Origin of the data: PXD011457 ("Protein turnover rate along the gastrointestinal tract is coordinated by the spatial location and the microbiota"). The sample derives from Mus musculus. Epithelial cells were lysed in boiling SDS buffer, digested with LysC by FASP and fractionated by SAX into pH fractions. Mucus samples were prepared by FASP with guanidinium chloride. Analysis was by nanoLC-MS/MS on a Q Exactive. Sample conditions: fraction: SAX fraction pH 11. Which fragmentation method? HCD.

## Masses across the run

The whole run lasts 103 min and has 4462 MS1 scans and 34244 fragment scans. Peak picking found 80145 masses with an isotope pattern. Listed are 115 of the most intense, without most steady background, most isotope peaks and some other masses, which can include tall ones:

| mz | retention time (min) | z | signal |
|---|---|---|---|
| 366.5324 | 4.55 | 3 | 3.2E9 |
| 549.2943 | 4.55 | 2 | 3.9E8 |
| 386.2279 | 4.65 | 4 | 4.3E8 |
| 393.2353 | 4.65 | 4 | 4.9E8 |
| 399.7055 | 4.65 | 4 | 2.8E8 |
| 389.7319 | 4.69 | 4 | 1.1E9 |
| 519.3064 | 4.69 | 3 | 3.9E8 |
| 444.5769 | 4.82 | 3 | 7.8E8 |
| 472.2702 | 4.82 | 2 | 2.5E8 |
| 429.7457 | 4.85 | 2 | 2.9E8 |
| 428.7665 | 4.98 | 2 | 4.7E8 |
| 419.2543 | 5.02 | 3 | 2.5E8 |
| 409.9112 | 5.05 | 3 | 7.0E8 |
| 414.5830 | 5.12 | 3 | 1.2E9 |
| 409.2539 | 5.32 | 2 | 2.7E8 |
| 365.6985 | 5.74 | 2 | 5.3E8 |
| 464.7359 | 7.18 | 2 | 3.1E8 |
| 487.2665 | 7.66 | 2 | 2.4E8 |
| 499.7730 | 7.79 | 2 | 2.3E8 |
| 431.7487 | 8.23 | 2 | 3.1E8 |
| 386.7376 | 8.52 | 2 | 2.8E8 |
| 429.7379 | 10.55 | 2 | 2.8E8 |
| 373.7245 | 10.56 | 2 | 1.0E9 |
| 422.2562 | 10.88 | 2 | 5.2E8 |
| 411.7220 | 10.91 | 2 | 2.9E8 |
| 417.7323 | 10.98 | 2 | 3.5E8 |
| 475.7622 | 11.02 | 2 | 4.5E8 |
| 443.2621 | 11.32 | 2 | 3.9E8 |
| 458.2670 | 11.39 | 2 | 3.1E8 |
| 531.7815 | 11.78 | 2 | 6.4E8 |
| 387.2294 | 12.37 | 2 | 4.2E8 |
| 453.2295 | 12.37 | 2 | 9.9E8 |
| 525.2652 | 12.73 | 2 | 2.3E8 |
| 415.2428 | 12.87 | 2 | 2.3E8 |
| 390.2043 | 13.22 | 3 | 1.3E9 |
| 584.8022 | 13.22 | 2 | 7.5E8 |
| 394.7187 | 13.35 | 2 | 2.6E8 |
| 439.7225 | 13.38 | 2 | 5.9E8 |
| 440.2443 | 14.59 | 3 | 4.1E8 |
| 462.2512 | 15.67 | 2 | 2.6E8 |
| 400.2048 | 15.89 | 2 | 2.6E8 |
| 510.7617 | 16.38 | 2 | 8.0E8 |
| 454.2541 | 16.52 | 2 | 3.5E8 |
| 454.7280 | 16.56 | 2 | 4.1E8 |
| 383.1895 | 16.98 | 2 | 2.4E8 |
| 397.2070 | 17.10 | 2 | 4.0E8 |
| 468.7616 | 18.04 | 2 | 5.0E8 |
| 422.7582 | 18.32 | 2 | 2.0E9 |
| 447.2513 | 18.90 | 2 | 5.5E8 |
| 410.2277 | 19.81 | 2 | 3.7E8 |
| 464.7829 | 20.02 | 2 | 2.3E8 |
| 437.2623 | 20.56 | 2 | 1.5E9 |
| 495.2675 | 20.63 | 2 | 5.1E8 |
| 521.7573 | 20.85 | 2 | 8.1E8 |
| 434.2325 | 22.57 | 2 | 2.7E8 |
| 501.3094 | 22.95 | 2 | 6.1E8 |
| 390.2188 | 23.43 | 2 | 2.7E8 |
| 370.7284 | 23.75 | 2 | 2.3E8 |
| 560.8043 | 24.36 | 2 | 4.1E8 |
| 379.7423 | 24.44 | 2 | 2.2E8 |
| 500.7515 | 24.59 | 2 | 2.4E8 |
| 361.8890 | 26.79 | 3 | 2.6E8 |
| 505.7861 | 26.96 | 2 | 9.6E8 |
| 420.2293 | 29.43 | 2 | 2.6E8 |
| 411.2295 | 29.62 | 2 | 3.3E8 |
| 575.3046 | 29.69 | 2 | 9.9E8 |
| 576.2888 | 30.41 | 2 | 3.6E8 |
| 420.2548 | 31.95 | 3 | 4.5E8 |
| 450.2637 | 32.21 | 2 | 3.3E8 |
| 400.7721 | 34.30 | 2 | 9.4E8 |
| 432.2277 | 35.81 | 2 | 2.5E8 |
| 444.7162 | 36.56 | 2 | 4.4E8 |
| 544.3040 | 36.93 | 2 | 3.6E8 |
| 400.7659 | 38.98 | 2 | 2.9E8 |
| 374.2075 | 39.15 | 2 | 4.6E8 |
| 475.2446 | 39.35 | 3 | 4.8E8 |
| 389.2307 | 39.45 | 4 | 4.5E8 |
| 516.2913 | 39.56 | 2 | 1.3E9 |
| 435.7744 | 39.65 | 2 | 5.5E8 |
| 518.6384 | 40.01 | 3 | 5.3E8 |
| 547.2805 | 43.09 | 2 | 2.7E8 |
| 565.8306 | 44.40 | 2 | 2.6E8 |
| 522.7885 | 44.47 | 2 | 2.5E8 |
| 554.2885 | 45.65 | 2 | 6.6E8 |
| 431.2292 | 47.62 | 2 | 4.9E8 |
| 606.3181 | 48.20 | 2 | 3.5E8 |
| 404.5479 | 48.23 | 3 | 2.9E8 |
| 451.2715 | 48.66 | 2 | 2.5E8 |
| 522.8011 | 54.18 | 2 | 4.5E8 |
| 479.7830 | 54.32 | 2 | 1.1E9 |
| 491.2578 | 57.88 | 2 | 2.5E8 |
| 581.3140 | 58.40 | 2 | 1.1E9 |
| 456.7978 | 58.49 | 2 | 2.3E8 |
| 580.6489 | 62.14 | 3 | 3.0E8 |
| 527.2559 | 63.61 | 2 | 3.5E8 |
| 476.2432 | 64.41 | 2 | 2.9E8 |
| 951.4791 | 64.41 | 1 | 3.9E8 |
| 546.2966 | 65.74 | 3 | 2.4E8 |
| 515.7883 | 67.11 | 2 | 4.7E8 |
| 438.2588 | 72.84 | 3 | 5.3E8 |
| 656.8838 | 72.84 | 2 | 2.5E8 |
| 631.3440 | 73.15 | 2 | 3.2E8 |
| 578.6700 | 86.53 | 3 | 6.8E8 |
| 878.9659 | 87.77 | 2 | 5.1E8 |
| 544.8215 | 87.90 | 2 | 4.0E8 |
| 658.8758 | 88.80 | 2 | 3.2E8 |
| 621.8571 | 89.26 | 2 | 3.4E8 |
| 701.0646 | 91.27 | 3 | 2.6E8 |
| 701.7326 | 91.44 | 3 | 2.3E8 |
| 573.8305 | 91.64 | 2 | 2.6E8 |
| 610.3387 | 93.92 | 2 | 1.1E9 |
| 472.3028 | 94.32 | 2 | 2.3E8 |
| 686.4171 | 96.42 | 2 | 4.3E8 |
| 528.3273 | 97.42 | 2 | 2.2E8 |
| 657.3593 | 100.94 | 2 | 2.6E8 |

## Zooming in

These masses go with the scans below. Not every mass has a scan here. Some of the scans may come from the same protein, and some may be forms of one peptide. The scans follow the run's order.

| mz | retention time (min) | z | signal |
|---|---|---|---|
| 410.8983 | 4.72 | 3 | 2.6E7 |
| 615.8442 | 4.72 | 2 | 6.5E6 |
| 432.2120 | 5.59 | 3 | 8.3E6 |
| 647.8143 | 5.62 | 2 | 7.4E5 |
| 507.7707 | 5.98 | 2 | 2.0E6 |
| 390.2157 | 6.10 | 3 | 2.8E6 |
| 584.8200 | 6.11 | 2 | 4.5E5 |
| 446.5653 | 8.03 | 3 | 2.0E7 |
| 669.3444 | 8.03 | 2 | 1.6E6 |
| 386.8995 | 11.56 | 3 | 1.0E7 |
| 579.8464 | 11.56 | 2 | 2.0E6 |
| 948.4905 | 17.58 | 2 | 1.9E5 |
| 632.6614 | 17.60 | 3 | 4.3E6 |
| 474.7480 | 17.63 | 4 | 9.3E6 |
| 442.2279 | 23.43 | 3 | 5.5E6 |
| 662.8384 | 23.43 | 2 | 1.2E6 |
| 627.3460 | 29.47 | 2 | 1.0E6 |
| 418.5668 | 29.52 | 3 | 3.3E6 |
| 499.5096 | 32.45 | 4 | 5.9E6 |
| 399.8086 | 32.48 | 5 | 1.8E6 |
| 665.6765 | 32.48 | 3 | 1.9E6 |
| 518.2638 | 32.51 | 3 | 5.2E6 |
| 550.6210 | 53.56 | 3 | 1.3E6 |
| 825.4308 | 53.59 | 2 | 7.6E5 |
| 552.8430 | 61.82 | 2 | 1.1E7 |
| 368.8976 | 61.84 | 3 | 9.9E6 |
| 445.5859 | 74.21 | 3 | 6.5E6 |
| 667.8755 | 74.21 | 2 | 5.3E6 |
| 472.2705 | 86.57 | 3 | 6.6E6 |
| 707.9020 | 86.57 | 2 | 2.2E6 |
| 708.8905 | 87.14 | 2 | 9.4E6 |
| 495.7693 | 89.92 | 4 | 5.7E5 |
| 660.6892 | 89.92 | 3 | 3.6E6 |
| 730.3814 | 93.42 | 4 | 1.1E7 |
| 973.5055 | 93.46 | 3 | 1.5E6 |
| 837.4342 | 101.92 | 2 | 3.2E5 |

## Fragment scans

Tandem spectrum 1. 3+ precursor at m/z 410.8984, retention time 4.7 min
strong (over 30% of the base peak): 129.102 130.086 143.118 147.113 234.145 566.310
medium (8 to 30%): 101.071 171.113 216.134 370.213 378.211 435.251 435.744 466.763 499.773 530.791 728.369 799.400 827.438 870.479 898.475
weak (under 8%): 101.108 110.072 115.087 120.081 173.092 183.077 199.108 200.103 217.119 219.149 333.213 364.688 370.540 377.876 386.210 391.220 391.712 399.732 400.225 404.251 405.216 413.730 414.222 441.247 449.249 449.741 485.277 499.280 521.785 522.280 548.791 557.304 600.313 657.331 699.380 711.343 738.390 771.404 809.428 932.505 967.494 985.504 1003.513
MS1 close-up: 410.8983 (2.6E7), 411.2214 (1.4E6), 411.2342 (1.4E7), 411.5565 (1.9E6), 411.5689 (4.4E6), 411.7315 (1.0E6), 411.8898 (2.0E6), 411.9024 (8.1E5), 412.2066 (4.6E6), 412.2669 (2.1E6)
Top hit: VAQKREDAVSK (0.99)
From: Translocon-associated protein subunit gamma (Ssr3, Q9DCF9)
Matched peaks: y1-H2O = 129.102; y2 = 234.145; a2 = 143.118; y1-NH3 = 130.086; y1 = 147.113; y10++ = 566.310; b8 = 898.475; y2-H2O = 216.134; b2 = 171.113; a8 = 870.479; y9++ = 530.791; b7 = 827.438; y8++ = 466.763; immonium Q = 101.071; y4 = 404.251; internal AQ = 200.103; b7++ = 414.222; y9-NH3++ = 522.280; b7-H2O = 809.428; y9-H2O++ = 521.785; y2-NH3 = 217.119; b8++ = 449.741; y10+++ = 377.876; immonium K = 101.108; y3 = 333.213; y10-H2O++ = 557.304; b9++ = 499.280

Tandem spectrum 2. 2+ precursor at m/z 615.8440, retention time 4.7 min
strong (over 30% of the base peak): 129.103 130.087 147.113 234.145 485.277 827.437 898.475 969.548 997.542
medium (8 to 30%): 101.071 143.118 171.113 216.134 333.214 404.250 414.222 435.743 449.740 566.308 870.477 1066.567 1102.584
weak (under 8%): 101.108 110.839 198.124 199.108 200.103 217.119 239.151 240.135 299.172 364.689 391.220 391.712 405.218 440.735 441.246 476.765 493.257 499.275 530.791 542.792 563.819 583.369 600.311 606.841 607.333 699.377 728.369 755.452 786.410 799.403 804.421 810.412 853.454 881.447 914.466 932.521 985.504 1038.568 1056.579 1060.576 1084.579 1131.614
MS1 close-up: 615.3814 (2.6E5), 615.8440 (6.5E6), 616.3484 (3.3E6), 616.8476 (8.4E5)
Same neutral mass as scan 1, at another charge and at about the same time. The peaks in common include that scan's b8++, b9++, y1, y2, y3, y4, y9++ and y10++.
Top hit: VAQKREDAVSK (0.99)
From: Translocon-associated protein subunit gamma (Ssr3, Q9DCF9)
Matched peaks: y2 = 234.145; y1-H2O = 129.103; b7 = 827.437; b9 = 997.542; a9 = 969.548; b8 = 898.475; y1 = 147.113; y1-NH3 = 130.087; y2-H2O = 216.134; a2 = 143.118; b2 = 171.113; y4 = 404.250; b8++ = 449.740; y10++ = 566.308; y3 = 333.214; b10-H2O = 1066.567; immonium Q = 101.071; a8 = 870.477; b7++ = 414.222; precursor-H2O++ = 606.841; b10++ = 542.792; y9++ = 530.791; b10 = 1084.579; b9++ = 499.275; y8 = 932.521; y9 = 1060.576; y7 = 804.421; y10 = 1131.614; a10 = 1056.579; b7-NH3 = 810.412; y2-NH3 = 217.119; immonium K = 101.108; internal AQ = 200.103; b5 = 583.369; precursor-NH3++ = 607.333; b8-NH3 = 881.447; y7-H2O = 786.410; b8-H2O++ = 440.735; b7-H2O++ = 405.218; b3 = 299.172

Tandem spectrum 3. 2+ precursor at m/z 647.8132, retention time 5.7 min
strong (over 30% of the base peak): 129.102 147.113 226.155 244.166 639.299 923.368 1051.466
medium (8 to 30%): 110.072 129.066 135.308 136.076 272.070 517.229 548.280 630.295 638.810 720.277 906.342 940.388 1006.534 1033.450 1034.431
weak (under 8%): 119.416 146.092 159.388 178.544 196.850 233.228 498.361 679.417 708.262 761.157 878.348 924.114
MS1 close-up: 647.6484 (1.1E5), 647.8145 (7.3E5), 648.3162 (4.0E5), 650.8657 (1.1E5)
Top hit: QC[+57.0215]YERGEKPK (0.90)
From: Cytoplasmic dynein 1 heavy chain 1 (Dync1h1, Q9JHU4)
Matched peaks: y2 = 244.166; y1-H2O = 129.102; b8 = 1051.466; y2-H2O = 226.155; b7 = 923.368; precursor-NH3++ = 639.299; y1 = 147.113; b8-NH3 = 1034.431; b8-H2O++ = 517.229; b7-NH3 = 906.342; y8 = 1006.534; b8-H2O = 1033.450; b5-NH3 = 720.277; precursor-H2O++ = 638.810; b2-NH3 = 272.070; immonium Y = 136.076

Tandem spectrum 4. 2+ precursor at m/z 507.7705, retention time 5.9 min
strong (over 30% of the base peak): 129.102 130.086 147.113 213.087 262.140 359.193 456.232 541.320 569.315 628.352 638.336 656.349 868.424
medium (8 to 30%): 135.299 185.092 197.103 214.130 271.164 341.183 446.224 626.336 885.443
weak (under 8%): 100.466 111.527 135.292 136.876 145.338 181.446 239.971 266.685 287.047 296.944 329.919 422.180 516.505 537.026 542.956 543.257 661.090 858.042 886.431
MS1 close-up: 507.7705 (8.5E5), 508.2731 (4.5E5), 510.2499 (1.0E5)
Top hit: GRQNISPDK (0.99)
From: Cytoplasmic dynein 1 heavy chain 1 (Dync1h1, Q9JHU4)
Matched peaks: y1 = 147.113; y1-H2O = 129.102; y3 = 359.193; y1-NH3 = 130.086; b6 = 656.349; a6 = 628.352; a5 = 541.320; b4 = 456.232; internal PD = 213.087; b8 = 868.424; b5 = 569.315; y2 = 262.140; b6-H2O = 638.336; y4 = 446.224; b2 = 214.130; internal SP = 185.092; b2-NH3 = 197.103; y3-H2O = 341.183

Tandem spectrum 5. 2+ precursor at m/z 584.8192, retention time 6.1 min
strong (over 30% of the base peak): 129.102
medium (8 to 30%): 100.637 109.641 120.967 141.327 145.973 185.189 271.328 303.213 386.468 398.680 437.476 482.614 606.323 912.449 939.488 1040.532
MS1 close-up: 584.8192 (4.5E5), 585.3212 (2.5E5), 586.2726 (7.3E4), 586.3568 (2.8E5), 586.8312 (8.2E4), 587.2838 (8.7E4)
Top hit: KTGIYTSDRK (0.90)
From: Large ribosomal subunit protein mL41 (Mrpl41, Q9CQN7)
Matched peaks: y1-H2O = 129.102; y9 = 1040.532; y8 = 939.488; y2 = 303.213; y5 = 606.323

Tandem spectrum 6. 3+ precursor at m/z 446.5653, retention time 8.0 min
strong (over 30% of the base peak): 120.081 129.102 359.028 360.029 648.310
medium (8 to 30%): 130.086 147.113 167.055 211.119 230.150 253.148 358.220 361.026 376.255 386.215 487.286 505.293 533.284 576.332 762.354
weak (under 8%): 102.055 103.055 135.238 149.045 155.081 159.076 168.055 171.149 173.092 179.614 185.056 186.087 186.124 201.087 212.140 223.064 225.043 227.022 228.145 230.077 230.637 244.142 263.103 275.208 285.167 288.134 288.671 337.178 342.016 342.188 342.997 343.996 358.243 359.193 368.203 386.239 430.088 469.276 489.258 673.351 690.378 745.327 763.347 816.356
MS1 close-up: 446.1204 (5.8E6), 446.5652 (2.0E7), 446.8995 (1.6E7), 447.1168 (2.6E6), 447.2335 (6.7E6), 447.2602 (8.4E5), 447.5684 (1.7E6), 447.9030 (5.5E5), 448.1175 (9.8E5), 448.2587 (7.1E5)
Top hit: ARGTFDNAETKK (0.99)
From: Cytoplasmic dynein 1 heavy chain 1 (Dync1h1, Q9JHU4)
Matched peaks: immonium F = 120.081; y1-H2O = 129.102; b6 = 648.310; b4 = 386.215; internal TK = 230.150; b2-NH3 = 211.119; y4 = 505.293; y5 = 576.332; b5 = 533.284; a4 = 358.220; y1 = 147.113; y3 = 376.255; y1-NH3 = 130.086; b7 = 762.354; y4-H2O = 487.286; y2 = 275.208; immonium E = 102.055; b2 = 228.145; internal TK-H2O = 212.140; internal AE = 201.087; b4-H2O = 368.203; internal GT = 159.076; y6 = 690.378; internal FD = 263.103; y6-NH3 = 673.351; b7-NH3 = 745.327; internal DN = 230.077; internal AE-CO = 173.092; internal ETK = 359.193; y5++ = 288.671; b3 = 285.167; y3-H2O = 358.243; internal NA = 186.087; y6-NH3++ = 337.178; b8-NH3 = 816.356

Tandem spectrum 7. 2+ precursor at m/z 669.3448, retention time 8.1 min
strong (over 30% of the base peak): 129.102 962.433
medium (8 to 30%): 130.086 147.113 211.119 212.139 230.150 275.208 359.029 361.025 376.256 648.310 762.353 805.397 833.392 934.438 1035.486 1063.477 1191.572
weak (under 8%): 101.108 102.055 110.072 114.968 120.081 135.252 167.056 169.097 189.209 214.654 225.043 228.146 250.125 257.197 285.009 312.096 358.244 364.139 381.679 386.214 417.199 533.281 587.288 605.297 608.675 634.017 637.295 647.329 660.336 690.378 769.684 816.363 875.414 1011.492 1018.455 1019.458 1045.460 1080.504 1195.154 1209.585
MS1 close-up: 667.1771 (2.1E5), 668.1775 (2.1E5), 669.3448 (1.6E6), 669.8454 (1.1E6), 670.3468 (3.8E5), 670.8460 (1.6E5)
Same neutral mass as scan 6, at another charge and at about the same time. The peaks in common include that scan's b4, b5, b6, b7, y1, y2, y3 and y6.
Top hit: ARGTFDNAETKK (0.99)
From: Cytoplasmic dynein 1 heavy chain 1 (Dync1h1, Q9JHU4)
Matched peaks: y1-H2O = 129.102; b9 = 962.433; b6 = 648.310; internal TK = 230.150; a9 = 934.438; y1 = 147.113; y3 = 376.256; y1-NH3 = 130.086; b10 = 1063.477; y2 = 275.208; a8 = 805.397; a10 = 1035.486; b8 = 833.392; b7 = 762.353; b2-NH3 = 211.119; b11 = 1191.572; internal TK-H2O = 212.139; precursor-H2O++ = 660.336; immonium E = 102.055; y2-H2O = 257.197; b2 = 228.146; y6 = 690.378; b7++ = 381.679; b8-NH3 = 816.363; b8++ = 417.199; immonium K = 101.108; y3-H2O = 358.244; b4 = 386.214; b5 = 533.281; b11-H2O++ = 587.288; immonium F = 120.081

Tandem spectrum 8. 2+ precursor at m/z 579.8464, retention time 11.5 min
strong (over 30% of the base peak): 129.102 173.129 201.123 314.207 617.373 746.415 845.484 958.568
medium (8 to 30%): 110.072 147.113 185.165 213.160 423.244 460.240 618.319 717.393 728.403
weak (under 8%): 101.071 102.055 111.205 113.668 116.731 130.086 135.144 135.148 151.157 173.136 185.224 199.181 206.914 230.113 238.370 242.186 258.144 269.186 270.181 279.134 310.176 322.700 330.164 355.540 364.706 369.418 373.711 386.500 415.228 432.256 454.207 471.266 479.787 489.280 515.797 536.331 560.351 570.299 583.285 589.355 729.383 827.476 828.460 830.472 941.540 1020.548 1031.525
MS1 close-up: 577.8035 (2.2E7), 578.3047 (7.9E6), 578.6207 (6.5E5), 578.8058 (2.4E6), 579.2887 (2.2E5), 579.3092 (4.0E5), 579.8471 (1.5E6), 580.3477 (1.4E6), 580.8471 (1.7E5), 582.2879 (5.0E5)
Top hit: SLIVEGKREK (0.99)
From: Protein DEK (Dek, Q7TNV0)
Matched peaks: a2 = 173.129; b2 = 201.123; y7 = 845.484; y6 = 746.415; y1-H2O = 129.102; y8 = 958.568; b3 = 314.207; y5 = 617.373; y1 = 147.113; internal IV-CO = 185.165; internal IV = 213.160; y7++ = 423.244; y6-H2O = 728.403; y8++ = 479.787; y1-NH3 = 130.086; y7-NH3 = 828.460; y2-H2O = 258.144; y6++ = 373.711; y6-H2O++ = 364.706; y7-H2O = 827.476; internal EGKR = 471.266; y4 = 560.351; y8-NH3 = 941.540; y6-NH3 = 729.383; y9++ = 536.331; y3 = 432.256; y3-NH3 = 415.228; immonium E = 102.055

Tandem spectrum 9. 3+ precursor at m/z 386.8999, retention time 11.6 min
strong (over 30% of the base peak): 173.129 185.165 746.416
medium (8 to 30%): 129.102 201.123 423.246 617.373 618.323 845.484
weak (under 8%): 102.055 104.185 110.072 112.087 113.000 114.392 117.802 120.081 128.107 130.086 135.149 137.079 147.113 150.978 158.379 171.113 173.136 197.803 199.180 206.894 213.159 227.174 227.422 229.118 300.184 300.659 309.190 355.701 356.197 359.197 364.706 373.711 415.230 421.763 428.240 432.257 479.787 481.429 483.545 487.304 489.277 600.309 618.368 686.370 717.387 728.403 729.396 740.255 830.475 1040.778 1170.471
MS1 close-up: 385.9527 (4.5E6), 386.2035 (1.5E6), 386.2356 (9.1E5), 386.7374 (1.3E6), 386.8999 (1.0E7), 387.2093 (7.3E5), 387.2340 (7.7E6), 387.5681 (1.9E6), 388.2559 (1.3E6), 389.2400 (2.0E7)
The same neutral mass as scan 8, in a different charge state and at about the same time. The peaks in common include scan 8's y1, y3, y5, y6, y6++, y7, y7++ and y8++.
Top hit: SLIVEGKREK (0.99)
From: Protein DEK (Dek, Q7TNV0)
Matched peaks: a2 = 173.129; internal IV-CO = 185.165; y6 = 746.416; y5 = 617.373; b2 = 201.123; y1-H2O = 129.102; y7 = 845.484; y7++ = 423.246; internal LI-CO = 199.180; internal IV = 213.159; y1 = 147.113; y6-H2O++ = 364.706; y1-NH3 = 130.086; internal VE = 229.118; y6-H2O = 728.403; y6++ = 373.711; immonium E = 102.055; y8++ = 479.787; y5++ = 309.190; y3 = 432.257; immonium R-NH3 = 112.087; y6-NH3 = 729.396; y5-H2O++ = 300.184; y3-NH3 = 415.230; internal LI = 227.174

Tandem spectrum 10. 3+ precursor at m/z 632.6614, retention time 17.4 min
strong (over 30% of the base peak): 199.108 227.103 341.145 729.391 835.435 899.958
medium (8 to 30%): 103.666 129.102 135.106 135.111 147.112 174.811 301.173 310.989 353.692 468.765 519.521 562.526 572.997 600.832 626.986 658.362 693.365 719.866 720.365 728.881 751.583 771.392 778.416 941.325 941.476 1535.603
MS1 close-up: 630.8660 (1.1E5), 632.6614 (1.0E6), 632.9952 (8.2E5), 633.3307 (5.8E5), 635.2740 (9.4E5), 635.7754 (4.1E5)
Top hit: PENVASRSGAPTAGPGSRGK (0.90)
From: T-complex protein 1 subunit delta (Cct4, P80315)
Matched peaks: y19++ = 899.958; a2 = 199.108; y18++ = 835.435; b2 = 227.103; b3 = 341.145; y8 = 729.391; y1-H2O = 129.102; y16++ = 728.881; y7 = 658.362; precursor-NH3+++ = 626.986; y1 = 147.112; y6++ = 301.173; y15++ = 693.365; y16-NH3++ = 720.365; y17++ = 778.416

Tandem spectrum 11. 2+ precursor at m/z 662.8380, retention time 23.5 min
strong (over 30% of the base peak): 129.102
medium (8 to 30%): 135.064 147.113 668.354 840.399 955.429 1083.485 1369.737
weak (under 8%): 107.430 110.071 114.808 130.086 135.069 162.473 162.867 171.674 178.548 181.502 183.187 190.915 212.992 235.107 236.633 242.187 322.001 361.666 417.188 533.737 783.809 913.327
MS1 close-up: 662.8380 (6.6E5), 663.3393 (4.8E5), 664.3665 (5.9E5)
Top hit: LKQDGDSFRMK (0.99)
From: Cytoplasmic dynein 1 heavy chain 1 (Dync1h1, Q9JHU4)
Matched peaks: y1-H2O = 129.102; y7 = 840.399; y9 = 1083.485; y8 = 955.429; y1 = 147.113; y5 = 668.354; b2 = 242.187; y9-NH3++ = 533.737; y1-NH3 = 130.086

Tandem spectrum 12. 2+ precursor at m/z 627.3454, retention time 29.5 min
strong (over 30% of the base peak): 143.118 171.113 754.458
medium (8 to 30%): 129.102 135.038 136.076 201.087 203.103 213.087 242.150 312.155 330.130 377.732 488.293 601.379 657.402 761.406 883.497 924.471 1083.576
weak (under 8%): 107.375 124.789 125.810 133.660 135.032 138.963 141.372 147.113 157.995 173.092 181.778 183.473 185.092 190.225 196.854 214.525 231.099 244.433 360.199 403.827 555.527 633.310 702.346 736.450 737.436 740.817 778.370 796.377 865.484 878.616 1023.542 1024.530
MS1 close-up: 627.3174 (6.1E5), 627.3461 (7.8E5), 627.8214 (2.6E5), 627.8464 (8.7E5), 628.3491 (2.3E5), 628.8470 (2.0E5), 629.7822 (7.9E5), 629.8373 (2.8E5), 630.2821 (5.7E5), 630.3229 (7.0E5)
Top hit: AVAEEPPGLRSK (0.99)
From: ATP-binding cassette sub-family F member 1 (Abcf1, Q6P542)
Matched peaks: y7 = 754.458; a2 = 143.118; b2 = 171.113; y7++ = 377.732; b3 = 242.150; internal AE = 201.087; y6 = 657.402; y10 = 1083.576; internal AEE = 330.130; y1-H2O = 129.102; y8 = 883.497; y1 = 147.113; y7-NH3 = 737.436; internal AE-CO = 173.092; y7-H2O = 736.450; y8-H2O = 865.484

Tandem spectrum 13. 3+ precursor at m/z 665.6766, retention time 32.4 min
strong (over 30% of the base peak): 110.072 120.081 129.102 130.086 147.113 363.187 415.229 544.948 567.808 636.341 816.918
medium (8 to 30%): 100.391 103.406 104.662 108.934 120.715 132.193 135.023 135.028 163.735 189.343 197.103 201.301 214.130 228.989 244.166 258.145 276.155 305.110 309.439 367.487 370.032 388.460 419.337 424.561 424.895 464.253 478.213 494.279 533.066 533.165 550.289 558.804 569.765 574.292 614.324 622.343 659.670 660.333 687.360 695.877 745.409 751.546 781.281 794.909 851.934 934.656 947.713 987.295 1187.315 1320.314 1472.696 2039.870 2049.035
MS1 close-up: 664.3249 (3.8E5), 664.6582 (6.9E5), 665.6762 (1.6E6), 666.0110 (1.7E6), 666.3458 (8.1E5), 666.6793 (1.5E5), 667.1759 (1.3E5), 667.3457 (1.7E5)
Top hit: GRDVHRAGIATHFVDSEK (0.90)
From: 3-hydroxyisobutyryl-CoA hydrolase, mitochondrial (Hibch, Q8QZS1)
Matched peaks: b12++ = 636.341; y1-H2O = 129.102; immonium F = 120.081; y1 = 147.113; immonium H = 110.072; y3 = 363.187; b15++ = 816.918; y1-NH3 = 130.086; b11++ = 567.808; b11-H2O++ = 558.804; y2-H2O = 258.145; precursor-H2O+++ = 659.670; y4 = 478.213; b2 = 214.130; b2-NH3 = 197.103; y2 = 276.155

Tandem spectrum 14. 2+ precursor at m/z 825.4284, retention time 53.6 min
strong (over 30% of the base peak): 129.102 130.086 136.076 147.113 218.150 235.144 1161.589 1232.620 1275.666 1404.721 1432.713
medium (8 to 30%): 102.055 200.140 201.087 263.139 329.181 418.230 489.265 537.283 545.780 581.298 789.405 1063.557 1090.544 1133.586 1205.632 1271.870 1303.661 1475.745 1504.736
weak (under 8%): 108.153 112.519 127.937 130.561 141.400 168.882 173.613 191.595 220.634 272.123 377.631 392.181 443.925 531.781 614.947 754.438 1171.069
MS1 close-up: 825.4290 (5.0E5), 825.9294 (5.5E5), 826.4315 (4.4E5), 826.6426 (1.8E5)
Top hit: VYEELRATGAAAAEAK (0.99)
From: ATP-binding cassette sub-family F member 1 (Abcf1, Q6P542)
Matched peaks: y2 = 218.150; y1-H2O = 129.102; y1 = 147.113; y1-NH3 = 130.086; b14 = 1432.713; a2 = 235.144; b11 = 1161.589; a13 = 1275.666; b12 = 1232.620; immonium Y = 136.076; b10 = 1090.544; y2-H2O = 200.140; y3-H2O = 329.181; immonium E = 102.055; y5 = 489.265; y4 = 418.230; b13 = 1303.661; internal AE = 201.087; b11++ = 581.298; b10++ = 545.780; b2 = 263.139; y9 = 789.405; b3 = 392.181; internal AAE = 272.123

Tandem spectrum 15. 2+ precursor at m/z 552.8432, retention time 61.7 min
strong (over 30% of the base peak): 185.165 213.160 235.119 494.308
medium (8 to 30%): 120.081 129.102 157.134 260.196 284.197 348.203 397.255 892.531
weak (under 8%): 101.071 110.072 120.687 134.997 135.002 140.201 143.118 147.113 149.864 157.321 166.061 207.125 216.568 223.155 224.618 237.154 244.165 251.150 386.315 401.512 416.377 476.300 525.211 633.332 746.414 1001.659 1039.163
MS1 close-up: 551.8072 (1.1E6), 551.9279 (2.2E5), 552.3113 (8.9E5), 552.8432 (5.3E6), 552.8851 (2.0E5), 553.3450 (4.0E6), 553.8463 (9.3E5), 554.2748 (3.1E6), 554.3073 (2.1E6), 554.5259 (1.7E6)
Top hit: LVAIVDPHIK (0.99)
From: Neutral alpha-glucosidase AB (Ganab, Q8BHN3)
Matched peaks: a2 = 185.165; y4 = 494.308; internal PH = 235.119; b2 = 213.160; b3 = 284.197; internal PHI = 348.203; y3 = 397.255; y8 = 892.531; y2 = 260.196; y1-H2O = 129.102; immonium H = 110.072; internal HI = 251.150; y4-H2O = 476.300; y1 = 147.113; internal HI-CO = 223.155; internal PH-CO = 207.125

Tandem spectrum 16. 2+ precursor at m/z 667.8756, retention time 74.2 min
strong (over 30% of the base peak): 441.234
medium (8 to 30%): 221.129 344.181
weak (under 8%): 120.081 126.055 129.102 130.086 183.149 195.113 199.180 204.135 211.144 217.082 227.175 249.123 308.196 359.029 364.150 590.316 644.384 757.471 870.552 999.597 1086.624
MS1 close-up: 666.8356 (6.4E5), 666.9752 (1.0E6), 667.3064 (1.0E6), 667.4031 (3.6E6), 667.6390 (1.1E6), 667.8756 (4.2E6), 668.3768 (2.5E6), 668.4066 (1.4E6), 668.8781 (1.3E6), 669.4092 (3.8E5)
Top hit: TFSEILNRVQK (0.99)
From: Cytoplasmic dynein 1 heavy chain 1 (Dync1h1, Q9JHU4)
Matched peaks: a2 = 221.129; y6 = 757.471; b2 = 249.123; y9 = 1086.624; immonium F = 120.081; y7 = 870.552; y1-H2O = 129.102; y5 = 644.384; y8 = 999.597; internal FSE = 364.150; y1-NH3 = 130.086

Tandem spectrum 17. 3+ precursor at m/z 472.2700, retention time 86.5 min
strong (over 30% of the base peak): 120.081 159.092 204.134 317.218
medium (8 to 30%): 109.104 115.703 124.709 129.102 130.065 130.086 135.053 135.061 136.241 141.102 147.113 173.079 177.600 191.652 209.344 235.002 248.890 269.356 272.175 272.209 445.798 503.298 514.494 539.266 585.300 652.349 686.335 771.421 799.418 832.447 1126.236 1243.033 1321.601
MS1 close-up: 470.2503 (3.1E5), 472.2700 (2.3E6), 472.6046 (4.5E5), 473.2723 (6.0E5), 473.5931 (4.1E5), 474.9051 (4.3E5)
Top hit: LPRNNGFIWIGK (0.99)
From: Scinderin (Scin, Q60604)
Matched peaks: y2 = 204.134; immonium W = 159.092; immonium F = 120.081; y3 = 317.218; b7 = 799.418; y1-H2O = 129.102; internal PRNNGF = 686.335; y1 = 147.113; a7 = 771.421; y1-NH3 = 130.086; b6 = 652.349; internal PRNNG = 539.266; y4 = 503.298

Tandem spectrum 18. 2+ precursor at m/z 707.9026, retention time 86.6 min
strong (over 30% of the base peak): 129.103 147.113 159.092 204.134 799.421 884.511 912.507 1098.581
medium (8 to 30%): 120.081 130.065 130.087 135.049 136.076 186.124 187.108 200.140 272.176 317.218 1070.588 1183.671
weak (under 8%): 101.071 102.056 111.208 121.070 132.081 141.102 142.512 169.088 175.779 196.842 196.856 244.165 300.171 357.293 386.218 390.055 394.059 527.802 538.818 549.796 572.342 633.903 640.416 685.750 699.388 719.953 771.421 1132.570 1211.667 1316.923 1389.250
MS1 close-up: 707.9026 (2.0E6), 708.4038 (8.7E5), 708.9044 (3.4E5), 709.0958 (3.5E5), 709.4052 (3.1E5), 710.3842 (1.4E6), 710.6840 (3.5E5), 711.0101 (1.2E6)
The same neutral mass as scan 17, in a different charge state and at about the same time. Recurring here: that scan's b7, y1, y2 and y3.
Top hit: LPRNNGFIWIGK (0.90)
From: Scinderin (Scin, Q60604)
Matched peaks: immonium W = 159.092; y2 = 204.134; b8 = 912.507; y1-H2O = 129.103; a8 = 884.511; b9 = 1098.581; b7 = 799.421; y1 = 147.113; a9 = 1070.588; a10 = 1183.671; y1-NH3 = 130.087; y2-H2O = 186.124; y3 = 317.218; immonium F = 120.081; internal IW-CO = 272.176; y2-NH3 = 187.108; b10 = 1211.667; internal IW = 300.171; a7 = 771.421; b9++ = 549.796; precursor-NH3++ = 699.388

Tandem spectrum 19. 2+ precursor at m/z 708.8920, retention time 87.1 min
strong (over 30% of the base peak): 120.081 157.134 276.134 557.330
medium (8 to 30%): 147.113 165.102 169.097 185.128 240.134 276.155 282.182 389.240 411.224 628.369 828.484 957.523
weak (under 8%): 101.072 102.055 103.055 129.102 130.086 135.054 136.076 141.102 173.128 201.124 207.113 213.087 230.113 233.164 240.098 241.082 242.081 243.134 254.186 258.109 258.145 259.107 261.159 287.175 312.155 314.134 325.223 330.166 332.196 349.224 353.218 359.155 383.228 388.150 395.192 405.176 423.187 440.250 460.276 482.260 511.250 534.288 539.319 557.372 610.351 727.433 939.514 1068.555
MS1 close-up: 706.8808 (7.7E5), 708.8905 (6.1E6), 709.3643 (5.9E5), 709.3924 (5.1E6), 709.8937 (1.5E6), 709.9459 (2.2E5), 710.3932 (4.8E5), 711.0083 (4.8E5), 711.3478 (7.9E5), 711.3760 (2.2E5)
Top hit: ALFQETVAPAIEK (0.99)
From: Large ribosomal subunit protein mL41 (Mrpl41, Q9CQN7)
Matched peaks: immonium F = 120.081; y5 = 557.330; a2 = 157.134; internal FQ = 276.134; b2 = 185.128; internal AP = 169.097; y6 = 628.369; internal PAIE = 411.224; y8 = 828.484; internal PAI = 282.182; y1 = 147.113; y2 = 276.155; y9 = 957.523; internal APA = 240.134; y3 = 389.240; y2-H2O = 258.145; internal QE = 258.109; y7 = 727.433; immonium Q = 101.072; internal APAI = 353.218; b3 = 332.196; y4 = 460.276; internal AP-CO = 141.102; y1-H2O = 129.102; y10-NH3 = 1068.555; internal QE-H2O = 240.098; y1-NH3 = 130.086; internal FQE = 405.176; internal LF-CO = 233.164; y9-H2O = 939.514; immonium E = 102.055; internal QE-CO = 230.113; internal ETV = 330.166; internal ETV-H2O = 312.155; internal LF = 261.159; y5-H2O = 539.319; internal TV = 201.124; internal TV-CO = 173.128; y10-H2O++ = 534.288; internal QET = 359.155; internal IE = 243.134; y6-H2O = 610.351

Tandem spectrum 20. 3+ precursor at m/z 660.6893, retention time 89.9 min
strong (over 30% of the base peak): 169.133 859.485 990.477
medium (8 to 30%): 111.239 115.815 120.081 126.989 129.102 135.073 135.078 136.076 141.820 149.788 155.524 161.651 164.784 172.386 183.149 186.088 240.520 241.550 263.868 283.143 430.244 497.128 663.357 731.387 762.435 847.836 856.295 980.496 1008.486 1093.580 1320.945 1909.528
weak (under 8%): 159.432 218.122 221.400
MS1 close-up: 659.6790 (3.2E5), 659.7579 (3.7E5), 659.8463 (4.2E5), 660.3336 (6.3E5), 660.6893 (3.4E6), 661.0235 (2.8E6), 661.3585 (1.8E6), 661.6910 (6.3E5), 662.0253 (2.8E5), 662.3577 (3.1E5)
Top hit: ANMLRTFSSIPVSRIC[+57.0215]K (0.90)
From: Cytoplasmic dynein 1 heavy chain 1 (Dync1h1, Q9JHU4)
Matched peaks: y7 = 859.485; b9-H2O = 990.477; a9 = 980.496; y7++ = 430.244; b9 = 1008.486; y5 = 663.357; b2 = 186.088; immonium F = 120.081; y6 = 762.435; y1-H2O = 129.102

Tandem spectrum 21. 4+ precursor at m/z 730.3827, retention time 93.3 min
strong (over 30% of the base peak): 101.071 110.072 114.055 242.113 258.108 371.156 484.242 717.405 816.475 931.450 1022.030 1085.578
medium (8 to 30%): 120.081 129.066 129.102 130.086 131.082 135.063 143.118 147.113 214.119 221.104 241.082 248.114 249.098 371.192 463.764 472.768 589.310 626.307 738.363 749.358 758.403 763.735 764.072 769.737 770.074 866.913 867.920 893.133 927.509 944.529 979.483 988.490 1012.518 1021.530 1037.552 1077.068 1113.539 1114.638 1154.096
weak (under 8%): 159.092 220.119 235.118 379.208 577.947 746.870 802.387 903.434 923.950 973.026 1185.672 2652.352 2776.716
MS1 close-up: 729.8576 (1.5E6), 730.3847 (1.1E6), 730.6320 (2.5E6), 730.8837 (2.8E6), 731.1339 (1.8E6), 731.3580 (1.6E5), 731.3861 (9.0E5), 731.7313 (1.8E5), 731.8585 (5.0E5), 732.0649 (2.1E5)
Top hit: [+42.0106]-AQELQHPEFARAGQQAGLQVWRVEK (0.99)
From: Scinderin (Scin, Q60604)
Matched peaks: b3 = 371.156; immonium Q = 101.071; b2 = 242.113; y19++ = 1085.578; immonium H = 110.072; y5 = 717.405; y6 = 816.475; b1 = 114.055; b4 = 484.242; b17++ = 931.450; internal QE = 258.108; y7 = 944.529; y1 = 147.113; y1-NH3 = 130.086; a2 = 214.119; y20++ = 1154.096; internal AG = 129.066; y20+++ M+1 = 770.074; y7-H2O++ = 463.764; y9 = 1114.638; b6 = 749.358; internal QEL = 371.192; y20+++ = 769.737; y7-NH3 = 927.509; y23+++ = 893.133; y1-H2O = 129.102; y19-NH3++ = 1077.068; y7++ = 472.768; b18-NH3++ = 979.483; immonium F = 120.081; internal LQH = 379.208; immonium W = 159.092; y10 = 1185.672; internal HP = 235.118

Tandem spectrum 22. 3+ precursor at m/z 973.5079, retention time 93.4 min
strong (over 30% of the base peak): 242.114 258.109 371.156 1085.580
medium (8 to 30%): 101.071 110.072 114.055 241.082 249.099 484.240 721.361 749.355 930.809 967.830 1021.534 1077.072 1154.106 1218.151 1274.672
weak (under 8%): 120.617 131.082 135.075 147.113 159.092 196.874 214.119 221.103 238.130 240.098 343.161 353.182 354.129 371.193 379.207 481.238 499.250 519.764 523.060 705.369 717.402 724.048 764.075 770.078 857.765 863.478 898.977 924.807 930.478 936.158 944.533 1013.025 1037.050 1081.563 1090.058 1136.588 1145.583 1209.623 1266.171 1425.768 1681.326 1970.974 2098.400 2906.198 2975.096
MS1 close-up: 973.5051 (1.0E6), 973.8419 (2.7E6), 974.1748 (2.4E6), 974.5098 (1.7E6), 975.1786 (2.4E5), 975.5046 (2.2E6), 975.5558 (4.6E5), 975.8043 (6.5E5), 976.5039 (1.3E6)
Same neutral mass as scan 21, at another charge and at about the same time. Shared peaks include scan 21's b3, b4, b6, y1, y5, y7, y19++ and y20++.
Top hit: [+42.0106]-AQELQHPEFARAGQQAGLQVWRVEK (0.90)
From: Scinderin (Scin, Q60604)
Matched peaks: b3 = 371.156; y19++ = 1085.580; b2 = 242.114; internal QE = 258.109; b4 = 484.240; y20++ = 1154.106; immonium H = 110.072; immonium Q = 101.071; b1 = 114.055; y21++ = 1218.151; b6 = 749.355; y19-NH3++ = 1077.072; a6 = 721.361; y22++ = 1274.672; precursor-NH3+++ = 967.830; y20-NH3++ = 1145.583; y21-NH3++ = 1209.623; internal QEL = 371.193; a2 = 214.119; y1 = 147.113; b3-NH3 = 354.129; y18++ = 1037.050; y5 = 717.402; internal QEL-H2O = 353.182; internal QE-H2O = 240.098; y7 = 944.533; y15++ = 863.478; y22-NH3++ = 1266.171; immonium W = 159.092; internal LQH = 379.207; internal QELQ = 499.250; a3 = 343.161

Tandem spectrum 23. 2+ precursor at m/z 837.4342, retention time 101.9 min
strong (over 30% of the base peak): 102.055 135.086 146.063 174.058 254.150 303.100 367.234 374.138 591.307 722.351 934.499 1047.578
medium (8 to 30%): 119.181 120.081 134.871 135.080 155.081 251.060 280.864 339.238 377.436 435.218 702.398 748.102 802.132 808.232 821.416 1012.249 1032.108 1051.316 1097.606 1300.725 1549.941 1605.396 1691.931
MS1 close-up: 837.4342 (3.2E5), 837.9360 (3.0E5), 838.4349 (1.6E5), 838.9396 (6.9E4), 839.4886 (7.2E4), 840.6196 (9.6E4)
Top hit: [+42.0106]-MEAPGVLLVMGVSGSGK (0.99)
From: Probable gluconokinase (Idnk, Q8R0J8)
Matched peaks: b2 = 303.100; b1 = 174.058; immonium E = 102.055; y7 = 591.307; b3 = 374.138; internal PGVL = 367.234; a1 = 146.063; internal PGV = 254.150; y11 = 1047.578; y10 = 934.499; y8 = 722.351; y9 = 821.416; y5 = 435.218; y14 = 1300.725; internal PG = 155.081

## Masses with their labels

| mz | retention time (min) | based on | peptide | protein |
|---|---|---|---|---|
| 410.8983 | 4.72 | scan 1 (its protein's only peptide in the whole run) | VAQKREDAVSK | Ssr3 (rests on one peptide) |
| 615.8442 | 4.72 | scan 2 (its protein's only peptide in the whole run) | VAQKREDAVSK | Ssr3 (rests on one peptide) |
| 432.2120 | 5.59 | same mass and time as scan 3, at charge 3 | QC[+57.0215]YERGEKPK | Dync1h1 |
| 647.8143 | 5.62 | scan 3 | QC[+57.0215]YERGEKPK | Dync1h1 |
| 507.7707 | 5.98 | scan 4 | GRQNISPDK | Dync1h1 |
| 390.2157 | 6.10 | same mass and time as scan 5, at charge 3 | KTGIYTSDRK | Mrpl41 |
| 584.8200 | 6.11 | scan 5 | KTGIYTSDRK | Mrpl41 |
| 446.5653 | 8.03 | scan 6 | ARGTFDNAETKK | Dync1h1 |
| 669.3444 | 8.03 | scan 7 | ARGTFDNAETKK | Dync1h1 |
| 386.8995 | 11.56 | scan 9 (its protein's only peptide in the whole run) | SLIVEGKREK | Dek (rests on one peptide) |
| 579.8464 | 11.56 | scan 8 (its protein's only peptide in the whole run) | SLIVEGKREK | Dek (rests on one peptide) |
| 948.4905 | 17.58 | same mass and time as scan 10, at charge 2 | PENVASRSGAPTAGPGSRGK | Cct4 |
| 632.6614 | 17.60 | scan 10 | PENVASRSGAPTAGPGSRGK | Cct4 |
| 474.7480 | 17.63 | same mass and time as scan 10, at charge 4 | PENVASRSGAPTAGPGSRGK | Cct4 |
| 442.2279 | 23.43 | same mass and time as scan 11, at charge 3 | LKQDGDSFRMK | Dync1h1 |
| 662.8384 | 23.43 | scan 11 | LKQDGDSFRMK | Dync1h1 |
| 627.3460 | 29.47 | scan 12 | AVAEEPPGLRSK | Abcf1 |
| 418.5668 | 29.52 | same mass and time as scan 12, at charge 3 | AVAEEPPGLRSK | Abcf1 |
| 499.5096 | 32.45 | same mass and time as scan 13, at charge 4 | GRDVHRAGIATHFVDSEK | Hibch |
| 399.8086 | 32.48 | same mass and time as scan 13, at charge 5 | GRDVHRAGIATHFVDSEK | Hibch |
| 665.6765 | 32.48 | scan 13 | GRDVHRAGIATHFVDSEK | Hibch |
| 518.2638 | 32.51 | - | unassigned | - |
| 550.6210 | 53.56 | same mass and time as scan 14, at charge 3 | VYEELRATGAAAAEAK | Abcf1 |
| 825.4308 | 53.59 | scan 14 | VYEELRATGAAAAEAK | Abcf1 |
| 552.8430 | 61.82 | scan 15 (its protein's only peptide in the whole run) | LVAIVDPHIK | Ganab (rests on one peptide) |
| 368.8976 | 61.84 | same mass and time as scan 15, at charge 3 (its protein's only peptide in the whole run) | LVAIVDPHIK | Ganab (rests on one peptide) |
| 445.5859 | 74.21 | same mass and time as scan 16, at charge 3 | TFSEILNRVQK | Dync1h1 |
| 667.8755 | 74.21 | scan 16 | TFSEILNRVQK | Dync1h1 |
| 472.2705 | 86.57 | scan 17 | LPRNNGFIWIGK | Scin |
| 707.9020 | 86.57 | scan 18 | LPRNNGFIWIGK | Scin |
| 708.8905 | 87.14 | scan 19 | ALFQETVAPAIEK | Mrpl41 |
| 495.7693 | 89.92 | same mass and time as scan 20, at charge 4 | ANMLRTFSSIPVSRIC[+57.0215]K | Dync1h1 |
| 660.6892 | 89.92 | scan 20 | ANMLRTFSSIPVSRIC[+57.0215]K | Dync1h1 |
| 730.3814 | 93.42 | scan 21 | [+42.0106]-AQELQHPEFARAGQQAGLQVWRVEK | Scin |
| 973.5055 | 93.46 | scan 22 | [+42.0106]-AQELQHPEFARAGQQAGLQVWRVEK | Scin |
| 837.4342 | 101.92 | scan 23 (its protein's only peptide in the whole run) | [+42.0106]-MEAPGVLLVMGVSGSGK | Idnk (rests on one peptide) |

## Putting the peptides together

- Scans 3, 4, 6, 7, 11, 16 and 20: 6 peptides of Cytoplasmic dynein 1 heavy chain 1 (Dync1h1, Q9JHU4). These scans cover residues 217-226, 680-690, 871-881, 1087-1098, 4153-4169 and 4227-4235 of its 4644 residues.
- Scans 5 and 19: 2 peptides of Large ribosomal subunit protein mL41 (Mrpl41, Q9CQN7). These scans cover residues 38-47 and 88-100 of its 135 residues.
- Scans 12 and 14: 2 peptides of ATP-binding cassette sub-family F member 1 (Abcf1, Q6P542). These scans cover residues 163-174 and 407-422 of its 837 residues.
- Scans 17, 18, 21 and 22: 2 peptides of Scinderin (Scin, Q60604). These scans cover residues 2-26 and 545-556 of its 715 residues.